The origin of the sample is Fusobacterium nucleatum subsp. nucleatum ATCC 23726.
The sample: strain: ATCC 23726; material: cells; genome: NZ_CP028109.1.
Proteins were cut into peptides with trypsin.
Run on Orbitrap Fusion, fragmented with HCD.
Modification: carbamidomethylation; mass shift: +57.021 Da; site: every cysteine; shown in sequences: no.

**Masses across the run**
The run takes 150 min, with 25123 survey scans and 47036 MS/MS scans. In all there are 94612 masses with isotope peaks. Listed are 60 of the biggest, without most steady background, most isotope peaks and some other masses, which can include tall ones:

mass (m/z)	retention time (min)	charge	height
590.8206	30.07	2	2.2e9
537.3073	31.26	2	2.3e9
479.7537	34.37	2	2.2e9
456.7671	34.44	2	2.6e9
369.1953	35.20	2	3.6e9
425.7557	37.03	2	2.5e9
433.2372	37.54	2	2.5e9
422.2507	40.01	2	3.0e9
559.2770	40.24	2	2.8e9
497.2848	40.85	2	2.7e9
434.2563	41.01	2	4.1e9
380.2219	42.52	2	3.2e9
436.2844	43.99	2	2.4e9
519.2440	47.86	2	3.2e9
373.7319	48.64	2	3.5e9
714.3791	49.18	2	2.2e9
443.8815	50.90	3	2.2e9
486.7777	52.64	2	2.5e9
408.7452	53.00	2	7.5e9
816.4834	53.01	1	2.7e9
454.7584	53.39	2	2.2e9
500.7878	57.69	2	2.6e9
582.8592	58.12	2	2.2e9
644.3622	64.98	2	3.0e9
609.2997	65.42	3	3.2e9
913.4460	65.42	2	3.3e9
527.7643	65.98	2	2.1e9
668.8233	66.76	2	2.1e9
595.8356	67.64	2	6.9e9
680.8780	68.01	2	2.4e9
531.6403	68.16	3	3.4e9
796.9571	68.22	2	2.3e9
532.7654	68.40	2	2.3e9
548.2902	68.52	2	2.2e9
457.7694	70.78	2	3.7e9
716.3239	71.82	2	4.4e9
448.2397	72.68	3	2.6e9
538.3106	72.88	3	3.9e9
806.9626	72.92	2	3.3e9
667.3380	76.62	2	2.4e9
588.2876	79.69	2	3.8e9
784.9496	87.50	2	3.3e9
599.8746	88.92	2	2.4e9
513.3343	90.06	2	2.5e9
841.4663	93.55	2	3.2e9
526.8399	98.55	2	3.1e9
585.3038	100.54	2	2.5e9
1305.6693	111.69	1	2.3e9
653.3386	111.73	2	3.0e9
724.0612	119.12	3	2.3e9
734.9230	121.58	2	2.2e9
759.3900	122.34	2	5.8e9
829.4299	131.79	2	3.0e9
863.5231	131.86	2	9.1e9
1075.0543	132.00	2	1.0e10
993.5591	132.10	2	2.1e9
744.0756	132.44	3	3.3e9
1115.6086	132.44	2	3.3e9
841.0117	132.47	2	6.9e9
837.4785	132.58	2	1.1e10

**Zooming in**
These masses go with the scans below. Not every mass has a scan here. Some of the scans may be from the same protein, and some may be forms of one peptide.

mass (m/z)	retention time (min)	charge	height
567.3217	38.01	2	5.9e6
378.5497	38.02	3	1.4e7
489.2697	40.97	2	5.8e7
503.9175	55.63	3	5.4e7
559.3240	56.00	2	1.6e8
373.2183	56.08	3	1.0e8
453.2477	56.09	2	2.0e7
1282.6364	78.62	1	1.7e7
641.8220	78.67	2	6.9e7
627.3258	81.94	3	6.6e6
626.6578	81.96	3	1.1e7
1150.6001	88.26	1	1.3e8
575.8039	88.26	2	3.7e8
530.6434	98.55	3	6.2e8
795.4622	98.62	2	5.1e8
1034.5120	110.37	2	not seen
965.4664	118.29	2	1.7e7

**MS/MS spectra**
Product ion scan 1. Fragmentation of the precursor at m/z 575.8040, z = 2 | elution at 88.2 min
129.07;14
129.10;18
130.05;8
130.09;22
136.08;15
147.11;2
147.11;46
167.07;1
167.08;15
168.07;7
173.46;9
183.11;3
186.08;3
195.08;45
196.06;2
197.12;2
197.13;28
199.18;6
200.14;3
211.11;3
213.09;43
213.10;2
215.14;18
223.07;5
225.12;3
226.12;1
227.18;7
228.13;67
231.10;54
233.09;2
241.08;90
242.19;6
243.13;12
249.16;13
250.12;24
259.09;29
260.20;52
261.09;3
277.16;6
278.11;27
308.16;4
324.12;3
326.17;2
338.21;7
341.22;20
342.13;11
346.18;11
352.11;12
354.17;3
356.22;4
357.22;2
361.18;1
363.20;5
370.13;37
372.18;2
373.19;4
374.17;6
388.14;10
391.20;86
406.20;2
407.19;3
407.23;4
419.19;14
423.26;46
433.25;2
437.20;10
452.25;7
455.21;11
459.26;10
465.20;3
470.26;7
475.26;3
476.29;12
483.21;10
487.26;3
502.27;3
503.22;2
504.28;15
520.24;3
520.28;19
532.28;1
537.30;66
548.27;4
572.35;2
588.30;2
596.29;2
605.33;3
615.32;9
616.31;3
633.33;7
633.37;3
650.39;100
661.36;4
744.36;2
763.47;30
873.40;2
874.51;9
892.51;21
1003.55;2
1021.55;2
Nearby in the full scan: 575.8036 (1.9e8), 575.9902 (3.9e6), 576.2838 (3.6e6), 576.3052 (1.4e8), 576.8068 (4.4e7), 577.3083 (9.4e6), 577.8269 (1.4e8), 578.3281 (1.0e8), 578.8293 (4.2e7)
Possible identities:
1. EEEILNYLK [almost certain]
Labelled peaks: y1 (147.11) | y2 (260.20) | y3 (423.26) | y4 (537.30) | y5 (650.39) | y6 (763.47) | y7 (892.51) | y8 (1021.55) | b2 (259.09) | b3 (388.14) | y1-18 (129.10) | y1-17 (130.09) | y2-18 (242.19) | y4-17 (520.28) | y7-18 (874.51) | y8-18 (1003.55) | b2-18 (241.08) | b3-18 (370.13) | b4-18 (483.21) | b5-18 (596.29) | b7-18 (873.40) | a2 (231.10) | int(IL-28) (199.18) | int(LN-28) (200.14) | int(EI-28) (215.14) | int(EI-18) (225.12) | int(IL) (227.18) | int(LN) (228.13) | int(EI) (243.13) | int(YL-28) (249.16) | int(NY-28) (250.12) | int(YL) (277.16) | int(NY) (278.11) | int(EIL-18) (338.21) | int(ILN) (341.22) | int(EEI-18) (354.17) | int(EIL) (356.22) | int(EEI) (372.18) | int(LNY) (391.20) | int(EILN) (470.26) | int(ILNY) (504.28) | imm(Y) (136.08)

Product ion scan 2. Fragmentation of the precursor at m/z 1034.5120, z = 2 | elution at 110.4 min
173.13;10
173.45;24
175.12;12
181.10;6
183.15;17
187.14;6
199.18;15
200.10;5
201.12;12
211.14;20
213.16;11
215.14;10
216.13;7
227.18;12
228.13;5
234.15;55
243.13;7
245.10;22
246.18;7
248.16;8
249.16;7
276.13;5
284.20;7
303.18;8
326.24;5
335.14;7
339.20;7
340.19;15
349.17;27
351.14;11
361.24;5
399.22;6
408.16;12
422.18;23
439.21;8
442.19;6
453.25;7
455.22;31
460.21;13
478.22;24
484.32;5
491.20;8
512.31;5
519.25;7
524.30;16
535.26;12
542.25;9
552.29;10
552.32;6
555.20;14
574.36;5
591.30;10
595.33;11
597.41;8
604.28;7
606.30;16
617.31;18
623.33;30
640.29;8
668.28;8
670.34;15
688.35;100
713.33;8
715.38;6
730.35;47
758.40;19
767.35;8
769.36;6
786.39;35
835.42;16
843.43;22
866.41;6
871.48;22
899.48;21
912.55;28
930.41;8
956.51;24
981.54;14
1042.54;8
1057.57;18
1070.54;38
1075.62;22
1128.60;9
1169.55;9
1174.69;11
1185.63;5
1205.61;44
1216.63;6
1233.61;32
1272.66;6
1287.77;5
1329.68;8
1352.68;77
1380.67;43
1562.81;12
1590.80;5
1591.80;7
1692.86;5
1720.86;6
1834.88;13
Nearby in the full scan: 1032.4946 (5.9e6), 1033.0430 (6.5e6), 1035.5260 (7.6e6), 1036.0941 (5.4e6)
Possible identities:
1. RD[Dehydrated]GGAIAYLGNYFPLEDSK [highly likely]
Labelled peaks: y2 (234.15) | y3 (349.17) | y4 (478.22) | y5 (591.30) | y6 (688.35) | y7 (835.42) | y10 (1169.55) | b5 (439.21) | b6 (552.29) | b7 (623.33) | b8 (786.39) | b9 (899.48) | b10 (956.51) | b11 (1070.54) | b12 (1233.61) | b12^2 (617.31) | b13 (1380.67) | b15 (1590.80) | b17 (1834.88) | y2-18 (216.13) | y4-18 (460.21) | y6-18 (670.34) | b4-17 (351.14) | b5-17 (422.18) | b6-17 (535.26) | b7-17 (606.30) | b8-17 (769.36) | a6 (524.30) | a7 (595.33) | a8 (758.40) | a9 (871.48) | a11 (1042.54) | a12 (1205.61) | a13 (1352.68) | a15 (1562.81) | int(PL-28) (183.15) | int(PL) (211.14) | int(LE-28) (215.14) | int(LE) (243.13) | int(GNY) (335.14) | int(PLE) (340.19) | int(PLED) (455.22) | int(PLEDS) (542.25) | b15 M+1 (1591.80)

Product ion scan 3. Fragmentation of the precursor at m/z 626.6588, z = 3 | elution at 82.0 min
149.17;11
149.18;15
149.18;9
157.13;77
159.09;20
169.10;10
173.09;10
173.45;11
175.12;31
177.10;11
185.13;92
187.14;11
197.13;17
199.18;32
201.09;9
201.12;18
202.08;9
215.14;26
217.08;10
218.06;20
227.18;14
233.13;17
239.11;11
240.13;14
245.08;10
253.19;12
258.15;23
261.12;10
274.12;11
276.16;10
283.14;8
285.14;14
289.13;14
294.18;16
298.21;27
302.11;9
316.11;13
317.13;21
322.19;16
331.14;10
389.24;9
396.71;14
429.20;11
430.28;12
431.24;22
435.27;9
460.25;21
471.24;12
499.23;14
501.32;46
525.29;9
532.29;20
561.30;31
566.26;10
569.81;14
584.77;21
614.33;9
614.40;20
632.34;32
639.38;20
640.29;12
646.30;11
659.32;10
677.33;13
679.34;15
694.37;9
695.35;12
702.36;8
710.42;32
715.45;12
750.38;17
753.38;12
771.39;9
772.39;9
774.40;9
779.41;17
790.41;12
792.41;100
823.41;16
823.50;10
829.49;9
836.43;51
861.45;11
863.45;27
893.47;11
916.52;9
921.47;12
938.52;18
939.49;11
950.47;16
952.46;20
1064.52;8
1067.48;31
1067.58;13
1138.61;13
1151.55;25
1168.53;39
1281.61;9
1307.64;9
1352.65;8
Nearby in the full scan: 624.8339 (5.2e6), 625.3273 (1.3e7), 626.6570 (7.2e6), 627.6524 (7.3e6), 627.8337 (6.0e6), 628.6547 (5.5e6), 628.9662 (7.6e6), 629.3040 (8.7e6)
Possible identities:
1. LAIICGVSNSAPYTHFK [almost certain]
Labelled peaks: y2 (294.18) | y3 (431.24) | y4 (532.29) | y5 (695.35) | y6 (792.41) | y6^2 (396.71) | y7 (863.45) | y8 (950.47) | y9 (1064.52) | y10 (1151.55) | y12 (1307.64) | b2 (185.13) | b3 (298.21) | y6-18 (774.40) | a2 (157.13) | prec^2 (939.49) | int(CGV) (317.13) | int(ICG) (331.14) | int(PYTH) (499.23) | int(PYTHF) (646.30)
Looks chimeric with: LAEDIAHLIEK [z=2] - y2 (276.16) | y3 (389.24) | b4 (429.20) | y5 (639.38) | y6 (710.42) | b7 (750.38) | y7 (823.50) | y9 (1067.58) | y10 (1138.61)

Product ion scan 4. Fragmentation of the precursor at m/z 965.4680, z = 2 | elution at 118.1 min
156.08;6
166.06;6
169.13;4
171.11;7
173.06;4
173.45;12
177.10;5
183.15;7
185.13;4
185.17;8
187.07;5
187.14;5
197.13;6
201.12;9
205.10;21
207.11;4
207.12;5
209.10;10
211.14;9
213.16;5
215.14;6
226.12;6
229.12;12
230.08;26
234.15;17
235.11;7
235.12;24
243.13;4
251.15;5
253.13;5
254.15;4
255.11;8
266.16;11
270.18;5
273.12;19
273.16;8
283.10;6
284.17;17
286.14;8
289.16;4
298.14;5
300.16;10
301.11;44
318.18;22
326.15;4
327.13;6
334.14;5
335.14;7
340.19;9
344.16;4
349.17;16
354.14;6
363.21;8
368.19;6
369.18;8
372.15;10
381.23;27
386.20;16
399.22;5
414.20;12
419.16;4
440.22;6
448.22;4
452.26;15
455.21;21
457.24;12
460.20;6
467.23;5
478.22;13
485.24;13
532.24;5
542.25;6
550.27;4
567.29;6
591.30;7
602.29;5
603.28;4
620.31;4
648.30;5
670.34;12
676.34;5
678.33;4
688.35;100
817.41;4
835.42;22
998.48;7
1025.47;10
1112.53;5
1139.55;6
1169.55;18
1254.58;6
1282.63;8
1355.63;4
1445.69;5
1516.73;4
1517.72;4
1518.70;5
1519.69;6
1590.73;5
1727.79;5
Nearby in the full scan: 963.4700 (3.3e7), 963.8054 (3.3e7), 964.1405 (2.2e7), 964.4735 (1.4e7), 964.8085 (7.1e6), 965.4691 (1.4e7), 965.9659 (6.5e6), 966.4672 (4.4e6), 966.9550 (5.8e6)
Compared with scan 2, this peptide measures about 138.09 Da lighter. The peaks in common include that scan's y2, y3, y4, y5, y6, y7 and y10. Moved by the same mass: that scan's b5 to 301.11 (b4 here), b6 to 414.20 (b5 here), b7 to 485.24 (b6 here), b8 to 648.30 (b7 here).
Possible identities:
1. DGGAIAYLGNYFPLEDSK [almost certain]
Labelled peaks: y2 (234.15) | y3 (349.17) | y4 (478.22) | y5 (591.30) | y6 (688.35) | y7 (835.42) | y8 (998.48) | y9 (1112.53) | y10 (1169.55) | y11 (1282.63) | y12 (1445.69) | y13 (1516.73) | b2 (173.06) | b3 (230.08) | b4 (301.11) | b5 (414.20) | b6 (485.24) | b7 (648.30) | y4-18 (460.20) | y6-18 (670.34) | y7-18 (817.41) | b4-18 (283.10) | b6-18 (467.23) | a4 (273.12) | a5 (386.20) | a6 (457.24) | a7 (620.31) | int(GNY) (335.14) | int(PLE) (340.19) | int(YLGN) (448.22) | int(PLED) (455.21) | int(PLEDS) (542.25)

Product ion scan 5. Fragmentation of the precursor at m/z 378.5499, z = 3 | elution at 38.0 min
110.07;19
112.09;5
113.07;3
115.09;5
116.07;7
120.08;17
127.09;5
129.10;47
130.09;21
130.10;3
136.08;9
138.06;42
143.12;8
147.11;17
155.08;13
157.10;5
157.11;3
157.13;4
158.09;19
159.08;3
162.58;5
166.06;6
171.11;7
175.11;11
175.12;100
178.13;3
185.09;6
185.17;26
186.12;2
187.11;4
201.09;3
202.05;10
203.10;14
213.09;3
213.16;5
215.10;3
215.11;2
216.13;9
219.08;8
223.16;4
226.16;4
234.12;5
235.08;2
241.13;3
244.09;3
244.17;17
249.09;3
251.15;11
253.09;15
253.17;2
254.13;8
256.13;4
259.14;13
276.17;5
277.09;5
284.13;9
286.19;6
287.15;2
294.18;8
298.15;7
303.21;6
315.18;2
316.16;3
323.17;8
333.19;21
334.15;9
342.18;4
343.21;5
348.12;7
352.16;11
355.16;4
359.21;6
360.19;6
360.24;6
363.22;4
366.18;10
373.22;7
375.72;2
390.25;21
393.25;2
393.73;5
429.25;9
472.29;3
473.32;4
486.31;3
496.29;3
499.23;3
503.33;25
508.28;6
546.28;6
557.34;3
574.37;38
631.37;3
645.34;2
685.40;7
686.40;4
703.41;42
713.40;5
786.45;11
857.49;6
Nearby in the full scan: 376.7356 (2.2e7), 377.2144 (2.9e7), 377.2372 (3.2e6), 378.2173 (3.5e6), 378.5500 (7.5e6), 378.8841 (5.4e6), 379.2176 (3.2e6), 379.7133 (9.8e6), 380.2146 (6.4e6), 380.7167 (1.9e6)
Possible identities:
1. IVAM[Oxidation]EALSKR [highly likely]
2. LVAM[Oxidation]EALSKR [less likely]
Mass alone cannot separate the I and L versions.
Labelled peaks for the first candidate: y1 (175.12) | y2 (303.21) | y3 (390.25) | y4 (503.33) | y5 (574.37) | y6 (703.41) | b2 (213.16) | y1-18 (157.11) | y1-17 (158.09) | y2-17 (286.19) | y3-17 (373.22) | y4-17 (486.31) | y5-17 (557.34) | y6-18 (685.40) | y6-18^2 (343.21) | y7-64 (786.45) | y8-64 (857.49) | a2 (185.17) | int(AM[Oxidation]E) (348.12) | imm(R-17) (112.09)

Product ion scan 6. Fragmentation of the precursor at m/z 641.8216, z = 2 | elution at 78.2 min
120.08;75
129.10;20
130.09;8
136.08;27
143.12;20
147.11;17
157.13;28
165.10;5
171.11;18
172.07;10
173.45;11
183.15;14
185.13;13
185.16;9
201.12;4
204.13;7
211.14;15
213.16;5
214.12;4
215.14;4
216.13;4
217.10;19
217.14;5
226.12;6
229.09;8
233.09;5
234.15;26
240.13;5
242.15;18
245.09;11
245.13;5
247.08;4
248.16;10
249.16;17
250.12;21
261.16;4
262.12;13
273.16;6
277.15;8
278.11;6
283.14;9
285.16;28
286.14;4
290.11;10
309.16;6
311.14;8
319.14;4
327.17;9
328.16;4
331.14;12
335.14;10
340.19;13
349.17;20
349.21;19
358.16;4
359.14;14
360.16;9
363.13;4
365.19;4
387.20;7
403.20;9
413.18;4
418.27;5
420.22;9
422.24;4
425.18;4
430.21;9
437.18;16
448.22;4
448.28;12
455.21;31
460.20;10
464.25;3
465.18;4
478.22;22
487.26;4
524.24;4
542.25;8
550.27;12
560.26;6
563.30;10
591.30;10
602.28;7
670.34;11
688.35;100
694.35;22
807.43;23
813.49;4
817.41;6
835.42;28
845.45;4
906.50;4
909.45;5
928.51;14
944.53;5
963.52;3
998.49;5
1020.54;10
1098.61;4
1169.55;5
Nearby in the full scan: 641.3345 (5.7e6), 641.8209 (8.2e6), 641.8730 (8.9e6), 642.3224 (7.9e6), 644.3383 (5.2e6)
Against scan 4, this peptide measures about 647.29 Da lighter. Shared peaks include that scan's y2, y3, y4, y5, y6, y7, y8 and y10.
Possible identities:
1. LGNYFPLEDSK [almost certain]
Labelled peaks: y1 (147.11) | y2 (234.15) | y3 (349.17) | y4 (478.22) | y5 (591.30) | y6 (688.35) | y7 (835.42) | y8 (998.49) | y10 (1169.55) | b2 (171.11) | b3 (285.16) | b4 (448.22) | y1-18 (129.10) | y1-17 (130.09) | y2-18 (216.13) | y4-18 (460.20) | y6-18 (670.34) | y7-18 (817.41) | b4-18 (430.21) | a2 (143.12) | a4 (420.22) | int(GNY) (335.14) | int(PLE) (340.19) | int(LED) (358.16) | int(NYF) (425.18) | int(PLED) (455.21) | int(FPLE) (487.26) | int(PLEDS) (542.25) | imm(F) (120.08) | imm(Y) (136.08)

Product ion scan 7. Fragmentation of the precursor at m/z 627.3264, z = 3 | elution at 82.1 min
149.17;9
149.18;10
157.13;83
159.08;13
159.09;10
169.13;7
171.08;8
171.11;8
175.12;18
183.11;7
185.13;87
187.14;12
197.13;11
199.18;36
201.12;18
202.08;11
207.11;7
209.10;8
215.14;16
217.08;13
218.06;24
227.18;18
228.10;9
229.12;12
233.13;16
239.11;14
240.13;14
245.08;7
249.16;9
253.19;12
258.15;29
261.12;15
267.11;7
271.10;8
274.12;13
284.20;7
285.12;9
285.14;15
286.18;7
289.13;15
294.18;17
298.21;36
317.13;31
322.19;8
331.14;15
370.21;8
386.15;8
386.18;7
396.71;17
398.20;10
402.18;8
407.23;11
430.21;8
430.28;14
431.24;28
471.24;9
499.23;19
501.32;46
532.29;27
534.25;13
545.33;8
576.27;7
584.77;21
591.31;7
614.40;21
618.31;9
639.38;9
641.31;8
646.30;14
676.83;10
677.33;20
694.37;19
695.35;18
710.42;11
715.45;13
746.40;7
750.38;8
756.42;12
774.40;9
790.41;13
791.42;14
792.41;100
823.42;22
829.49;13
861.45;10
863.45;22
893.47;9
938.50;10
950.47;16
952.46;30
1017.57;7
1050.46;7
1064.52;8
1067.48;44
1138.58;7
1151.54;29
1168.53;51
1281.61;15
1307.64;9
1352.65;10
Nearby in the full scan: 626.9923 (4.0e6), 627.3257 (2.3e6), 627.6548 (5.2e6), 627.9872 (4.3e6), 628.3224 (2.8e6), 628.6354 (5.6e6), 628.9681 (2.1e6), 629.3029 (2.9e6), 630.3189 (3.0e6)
Possible identities:
1. LAIICGVSNSAPYTHFK isolated at M+2 [almost certain]
Labelled peaks: y2 (294.18) | y3 (431.24) | y4 (532.29) | y5 (695.35) | y6 (792.41) | y6^2 (396.71) | y7 (863.45) | y8 (950.47) | y9 (1064.52) | y10 (1151.54) | y10^2 (576.27) | y12 (1307.64) | b2 (185.13) | b3 (298.21) | y6-18 (774.40) | a2 (157.13) | int(CGV) (317.13) | int(ICG) (331.14) | int(THF) (386.18) | int(YTH) (402.18) | int(ICGV) (430.21) | int(PYTH) (499.23) | int(PYTHF) (646.30)

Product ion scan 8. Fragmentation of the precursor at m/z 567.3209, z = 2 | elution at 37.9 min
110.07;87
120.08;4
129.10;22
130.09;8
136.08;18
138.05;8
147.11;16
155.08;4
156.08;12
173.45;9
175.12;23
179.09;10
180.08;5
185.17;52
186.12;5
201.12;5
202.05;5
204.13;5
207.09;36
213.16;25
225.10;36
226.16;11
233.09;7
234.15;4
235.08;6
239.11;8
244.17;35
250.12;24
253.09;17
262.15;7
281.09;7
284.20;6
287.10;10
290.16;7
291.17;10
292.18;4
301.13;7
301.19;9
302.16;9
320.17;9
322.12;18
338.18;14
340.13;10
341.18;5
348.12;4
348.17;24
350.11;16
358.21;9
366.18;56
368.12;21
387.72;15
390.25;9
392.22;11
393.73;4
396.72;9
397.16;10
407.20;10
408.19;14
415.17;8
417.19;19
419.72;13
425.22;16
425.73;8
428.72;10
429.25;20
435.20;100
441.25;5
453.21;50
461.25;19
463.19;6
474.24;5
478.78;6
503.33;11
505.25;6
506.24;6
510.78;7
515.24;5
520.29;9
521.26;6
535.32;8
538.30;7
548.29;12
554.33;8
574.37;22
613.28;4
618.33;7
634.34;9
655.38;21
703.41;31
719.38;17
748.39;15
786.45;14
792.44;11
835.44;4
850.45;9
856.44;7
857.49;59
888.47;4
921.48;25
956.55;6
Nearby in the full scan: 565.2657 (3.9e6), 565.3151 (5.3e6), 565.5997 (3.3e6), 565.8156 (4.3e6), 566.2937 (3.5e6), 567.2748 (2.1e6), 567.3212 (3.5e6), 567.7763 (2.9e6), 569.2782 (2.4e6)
The same neutral mass as scan 5, in a different charge state and at about the same time. Shared peaks include that scan's b2, y1, y3, y4, y5 and y6.
Possible identities:
1. IVAM[Oxidation]EALSKR [more likely than not]
2. LVAM[Oxidation]EALSKR [less likely]
Mass alone cannot separate the I and L versions.
Labelled peaks for the first candidate: y1 (175.12) | y3 (390.25) | y4 (503.33) | y5 (574.37) | y6 (703.41) | y7 (850.45) | y7^2 (425.73) | y8 (921.48) | y8^2 (461.25) | y9^2 (510.78) | b2 (213.16) | b3 (284.20) | y7-64 (786.45) | y7-64^2 (393.73) | y8-64 (857.49) | y8-64^2 (429.25) | y9-64 (956.55) | y9-64^2 (478.78) | a2 (185.17) | prec-64^2 (535.32)
Looks chimeric with: NYHTLM[Oxidation]NPK [z=2] - y1 (147.11) | y2 (244.17) | y3 (358.21) | b3 (415.17) | y4 (505.25) | y5 (618.33) | y6 (719.38) | y7 (856.44)

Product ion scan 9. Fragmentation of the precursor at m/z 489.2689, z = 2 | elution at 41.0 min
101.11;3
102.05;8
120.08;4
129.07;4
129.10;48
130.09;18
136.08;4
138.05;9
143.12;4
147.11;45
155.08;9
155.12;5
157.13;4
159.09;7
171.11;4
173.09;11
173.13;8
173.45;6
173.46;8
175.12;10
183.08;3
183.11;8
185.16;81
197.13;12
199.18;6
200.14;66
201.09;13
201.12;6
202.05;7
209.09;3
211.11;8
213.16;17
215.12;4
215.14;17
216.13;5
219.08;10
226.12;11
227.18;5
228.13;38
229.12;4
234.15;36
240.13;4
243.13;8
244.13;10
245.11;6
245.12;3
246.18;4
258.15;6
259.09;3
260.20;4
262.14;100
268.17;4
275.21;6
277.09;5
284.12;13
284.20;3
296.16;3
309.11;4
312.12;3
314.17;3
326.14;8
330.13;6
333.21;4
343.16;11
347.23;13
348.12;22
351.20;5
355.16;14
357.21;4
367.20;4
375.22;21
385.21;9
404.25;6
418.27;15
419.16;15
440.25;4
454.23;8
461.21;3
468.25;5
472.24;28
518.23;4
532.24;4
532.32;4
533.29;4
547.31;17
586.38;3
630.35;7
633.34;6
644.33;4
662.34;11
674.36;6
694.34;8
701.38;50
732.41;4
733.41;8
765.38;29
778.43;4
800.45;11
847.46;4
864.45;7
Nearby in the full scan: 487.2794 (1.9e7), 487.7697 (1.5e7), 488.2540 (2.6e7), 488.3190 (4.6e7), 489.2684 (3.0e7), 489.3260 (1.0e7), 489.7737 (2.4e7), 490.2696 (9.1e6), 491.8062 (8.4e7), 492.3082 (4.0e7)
Compared with scan 5, the neutral mass is about 156.10 Da lighter. The peaks in common include that scan's b2. Moved by the same mass: that scan's y2 to 147.11 (y1 here), y3 to 234.15 (y2 here), y4 to 347.23 (y3 here), y5 to 418.27 (y4 here), y6 to 547.31 (y5 here).
Possible identities:
1. IVAM[Oxidation]EALSK [highly likely]
2. LVAM[Oxidation]EALSK [less likely]
Mass alone cannot separate the I and L versions.
Labelled peaks for the first candidate: y1 (147.11) | y2 (234.15) | y3 (347.23) | y4 (418.27) | y5 (547.31) | y6 (694.34) | y7 (765.38) | y8 (864.45) | b2 (213.16) | b3 (284.20) | y1-18 (129.10) | y1-17 (130.09) | y2-18 (216.13) | y4-17^2 (201.12) | y6-64 (630.35) | y7-64 (701.38) | y8-64 (800.45) | a2 (185.16) | int(EAL-18) (296.16) | int(EAL) (314.17) | int(AM[Oxidation]E) (348.12) | int(AM[Oxidation]EA) (419.16) | int(M[Oxidation]EAL) (461.21) | imm(K) (101.11) | imm(E) (102.05)

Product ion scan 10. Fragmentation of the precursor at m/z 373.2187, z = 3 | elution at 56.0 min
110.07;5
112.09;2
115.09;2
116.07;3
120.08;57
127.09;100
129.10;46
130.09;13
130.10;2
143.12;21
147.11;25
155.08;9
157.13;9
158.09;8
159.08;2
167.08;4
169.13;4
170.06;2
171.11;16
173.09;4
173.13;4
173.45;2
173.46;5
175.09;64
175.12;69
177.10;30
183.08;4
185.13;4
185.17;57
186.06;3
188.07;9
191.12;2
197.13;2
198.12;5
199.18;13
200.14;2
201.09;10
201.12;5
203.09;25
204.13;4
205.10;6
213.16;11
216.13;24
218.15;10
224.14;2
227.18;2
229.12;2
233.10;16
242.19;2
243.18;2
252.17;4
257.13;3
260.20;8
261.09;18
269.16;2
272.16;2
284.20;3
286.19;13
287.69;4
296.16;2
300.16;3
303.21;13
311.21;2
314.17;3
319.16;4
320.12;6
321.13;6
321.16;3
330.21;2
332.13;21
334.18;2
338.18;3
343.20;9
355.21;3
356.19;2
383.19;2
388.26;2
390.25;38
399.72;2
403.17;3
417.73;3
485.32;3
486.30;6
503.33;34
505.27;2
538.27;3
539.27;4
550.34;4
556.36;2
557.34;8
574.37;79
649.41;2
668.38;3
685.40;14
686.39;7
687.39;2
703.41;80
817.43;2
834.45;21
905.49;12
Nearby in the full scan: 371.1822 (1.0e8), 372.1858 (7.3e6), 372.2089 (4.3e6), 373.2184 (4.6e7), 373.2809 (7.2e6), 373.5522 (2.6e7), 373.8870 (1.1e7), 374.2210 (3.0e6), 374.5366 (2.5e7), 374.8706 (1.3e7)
Compared with scan 5, this peptide measures about 15.99 Da lighter. The peaks in common include that scan's b2, y1, y2, y3, y4, y5 and y6.
Possible identities:
1. IVAMEALSKR [highly likely]
2. LVAMEALSKR [less likely]
Mass alone cannot separate the I and L versions.
Labelled peaks for the first candidate: y1 (175.12) | y2 (303.21) | y3 (390.25) | y4 (503.33) | y4^2 (252.17) | y5 (574.37) | y5^2 (287.69) | y6 (703.41) | y7 (834.45) | y7^2 (417.73) | y8 (905.49) | b2 (213.16) | b3 (284.20) | y1-17 (158.09) | y2-17 (286.19) | y4-18 (485.32) | y4-17 (486.30) | y5-18 (556.36) | y5-17 (557.34) | y6-18 (685.40) | y6-18^2 (343.20) | y7-17 (817.43) | a2 (185.17) | int(VA-28) (143.12) | int(AL-28) (157.13) | int(VA) (171.11) | int(EA-28) (173.09) | int(LS-28) (173.13) | int(AM-28) (175.09) | int(EA-18) (183.08) | int(AL) (185.13) | int(SK-18) (198.12) | int(EA) (201.09) | int(LS) (201.12) | int(AM) (203.09) | int(SK) (216.13) | int(ME-28) (233.10) | int(ME) (261.09) | int(ALS) (272.16) | int(EAL-18) (296.16) | int(EAL) (314.17) | int(AME) (332.13) | int(AMEA) (403.17) | imm(R-17) (112.09)

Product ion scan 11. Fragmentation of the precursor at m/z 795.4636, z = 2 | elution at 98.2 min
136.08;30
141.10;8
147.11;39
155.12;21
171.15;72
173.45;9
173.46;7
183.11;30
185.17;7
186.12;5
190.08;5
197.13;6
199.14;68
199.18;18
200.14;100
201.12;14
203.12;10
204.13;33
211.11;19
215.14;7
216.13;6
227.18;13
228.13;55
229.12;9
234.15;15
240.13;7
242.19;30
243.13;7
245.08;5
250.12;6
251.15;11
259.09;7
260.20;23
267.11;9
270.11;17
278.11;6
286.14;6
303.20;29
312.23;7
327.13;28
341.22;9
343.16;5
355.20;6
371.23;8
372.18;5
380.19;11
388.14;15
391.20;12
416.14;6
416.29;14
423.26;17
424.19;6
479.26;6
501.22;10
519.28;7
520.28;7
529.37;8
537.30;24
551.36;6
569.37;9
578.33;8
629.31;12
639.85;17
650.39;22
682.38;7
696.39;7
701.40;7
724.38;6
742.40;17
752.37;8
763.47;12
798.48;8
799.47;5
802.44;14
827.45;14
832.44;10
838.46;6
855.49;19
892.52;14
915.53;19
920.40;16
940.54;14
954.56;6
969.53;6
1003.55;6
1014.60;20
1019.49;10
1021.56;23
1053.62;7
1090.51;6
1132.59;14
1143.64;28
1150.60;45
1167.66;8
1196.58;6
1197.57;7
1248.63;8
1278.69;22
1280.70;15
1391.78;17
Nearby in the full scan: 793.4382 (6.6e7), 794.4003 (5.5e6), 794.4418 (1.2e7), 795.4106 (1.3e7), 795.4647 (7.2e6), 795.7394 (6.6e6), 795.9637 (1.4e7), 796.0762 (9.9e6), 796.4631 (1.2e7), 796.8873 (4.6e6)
Compared with scan 1, the neutral mass is about 439.32 Da heavier. The peaks in common include that scan's y1, y2, y3, y4, y5, y6, y7 and y8. Moved by the same mass: scan 1's b3 to 827.45 (b7 here).
Possible identities:
1. VVLKEEEILNYLK [almost certain]
Labelled peaks: y1 (147.11) | y2 (260.20) | y3 (423.26) | y4 (537.30) | y5 (650.39) | y6 (763.47) | y7 (892.52) | y8 (1021.56) | y9 (1150.60) | y10 (1278.69) | y10^2 (639.85) | y11 (1391.78) | y11^2 (696.39) | b2 (199.14) | b3 (312.23) | b5 (569.37) | b7 (827.45) | b8 (940.54) | b9 (1053.62) | b10 (1167.66) | y2-18 (242.19) | y4-17 (520.28) | y8-18 (1003.55) | y9-18 (1132.59) | b5-18 (551.36) | a2 (171.15) | int(ILN) (341.22) | int(LKE) (371.23) | int(EEI) (372.18) | int(EEE) (388.14) | int(LNY) (391.20) | int(EEEI) (501.22) | imm(Y) (136.08)

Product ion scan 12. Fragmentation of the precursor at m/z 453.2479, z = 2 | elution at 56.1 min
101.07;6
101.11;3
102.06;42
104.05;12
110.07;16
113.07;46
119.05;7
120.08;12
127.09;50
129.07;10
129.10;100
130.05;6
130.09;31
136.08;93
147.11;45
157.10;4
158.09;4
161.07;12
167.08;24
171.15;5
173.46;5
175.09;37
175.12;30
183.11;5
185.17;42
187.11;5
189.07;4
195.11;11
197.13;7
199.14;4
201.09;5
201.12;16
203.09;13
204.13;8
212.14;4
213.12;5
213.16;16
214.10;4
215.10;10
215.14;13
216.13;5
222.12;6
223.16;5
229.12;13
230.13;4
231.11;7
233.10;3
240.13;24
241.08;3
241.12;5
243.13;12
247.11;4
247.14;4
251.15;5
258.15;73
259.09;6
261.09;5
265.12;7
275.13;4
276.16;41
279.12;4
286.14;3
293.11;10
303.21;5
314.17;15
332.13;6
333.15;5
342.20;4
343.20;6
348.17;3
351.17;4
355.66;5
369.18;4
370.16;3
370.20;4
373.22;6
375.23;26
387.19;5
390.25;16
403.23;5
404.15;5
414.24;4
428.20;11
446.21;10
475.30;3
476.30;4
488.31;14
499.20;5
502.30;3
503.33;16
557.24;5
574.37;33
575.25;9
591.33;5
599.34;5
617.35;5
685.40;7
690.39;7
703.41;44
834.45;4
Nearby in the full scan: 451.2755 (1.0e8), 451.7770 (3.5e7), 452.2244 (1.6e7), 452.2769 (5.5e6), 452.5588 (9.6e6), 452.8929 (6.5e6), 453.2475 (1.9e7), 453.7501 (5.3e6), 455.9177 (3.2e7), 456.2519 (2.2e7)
Compared with scan 10, the neutral mass is about 212.15 Da lighter. The two peak together, so the shorter may have broken off the longer in the ion source. The peaks in common include scan 10's y1, y2, y3, y4, y5, y6 and y7.
Possible identities:
1. AMEALSKR [almost certain]
Labelled peaks: y1 (175.12) | y2 (303.21) | y3 (390.25) | y4 (503.33) | y5 (574.37) | y6 (703.41) | y7 (834.45) | b2 (203.09) | b3 (332.13) | y1-17 (158.09) | y3-17 (373.22) | y6-18 (685.40) | y6-18^2 (343.20) | a2 (175.09) | imm(K) (101.11) | imm(E) (102.06) | imm(M) (104.05)

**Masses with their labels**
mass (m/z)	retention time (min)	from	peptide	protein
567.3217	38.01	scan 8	IVAM[Oxidation]EALSKR (I or L uncertain)	rpsP
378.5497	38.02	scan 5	IVAM[Oxidation]EALSKR	rpsP
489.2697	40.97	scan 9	IVAM[Oxidation]EALSK	rpsP
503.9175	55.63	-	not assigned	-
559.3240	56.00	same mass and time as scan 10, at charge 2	IVAMEALSKR	rpsP
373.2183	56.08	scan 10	IVAMEALSKR	rpsP
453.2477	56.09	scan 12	AMEALSKR	rpsP
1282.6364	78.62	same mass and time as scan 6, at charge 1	LGNYFPLEDSK	rpsP
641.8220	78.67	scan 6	LGNYFPLEDSK	rpsP
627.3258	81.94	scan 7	LAIICGVSNSAPYTHFK isolated at M+2	Transcriptional regulator, TetR family (D5RAD4)
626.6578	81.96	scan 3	LAIICGVSNSAPYTHFK	Transcriptional regulator, TetR family (D5RAD4)
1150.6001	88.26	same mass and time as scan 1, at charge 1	EEEILNYLK	rpsP
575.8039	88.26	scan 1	EEEILNYLK	rpsP
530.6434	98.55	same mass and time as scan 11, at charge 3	VVLKEEEILNYLK	rpsP
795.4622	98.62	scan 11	VVLKEEEILNYLK	rpsP
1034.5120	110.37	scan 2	RD[Dehydrated]GGAIAYLGNYFPLEDSK	rpsP
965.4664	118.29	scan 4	DGGAIAYLGNYFPLEDSK	rpsP

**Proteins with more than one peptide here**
- Scans 1, 2, 4, 5, 6, 8, 9, 10, 11 and 12: 8 peptides of Small ribosomal subunit protein bS16 (rpsP, Q8RDV8). These scans cover residues 19-59 of its 87 residues.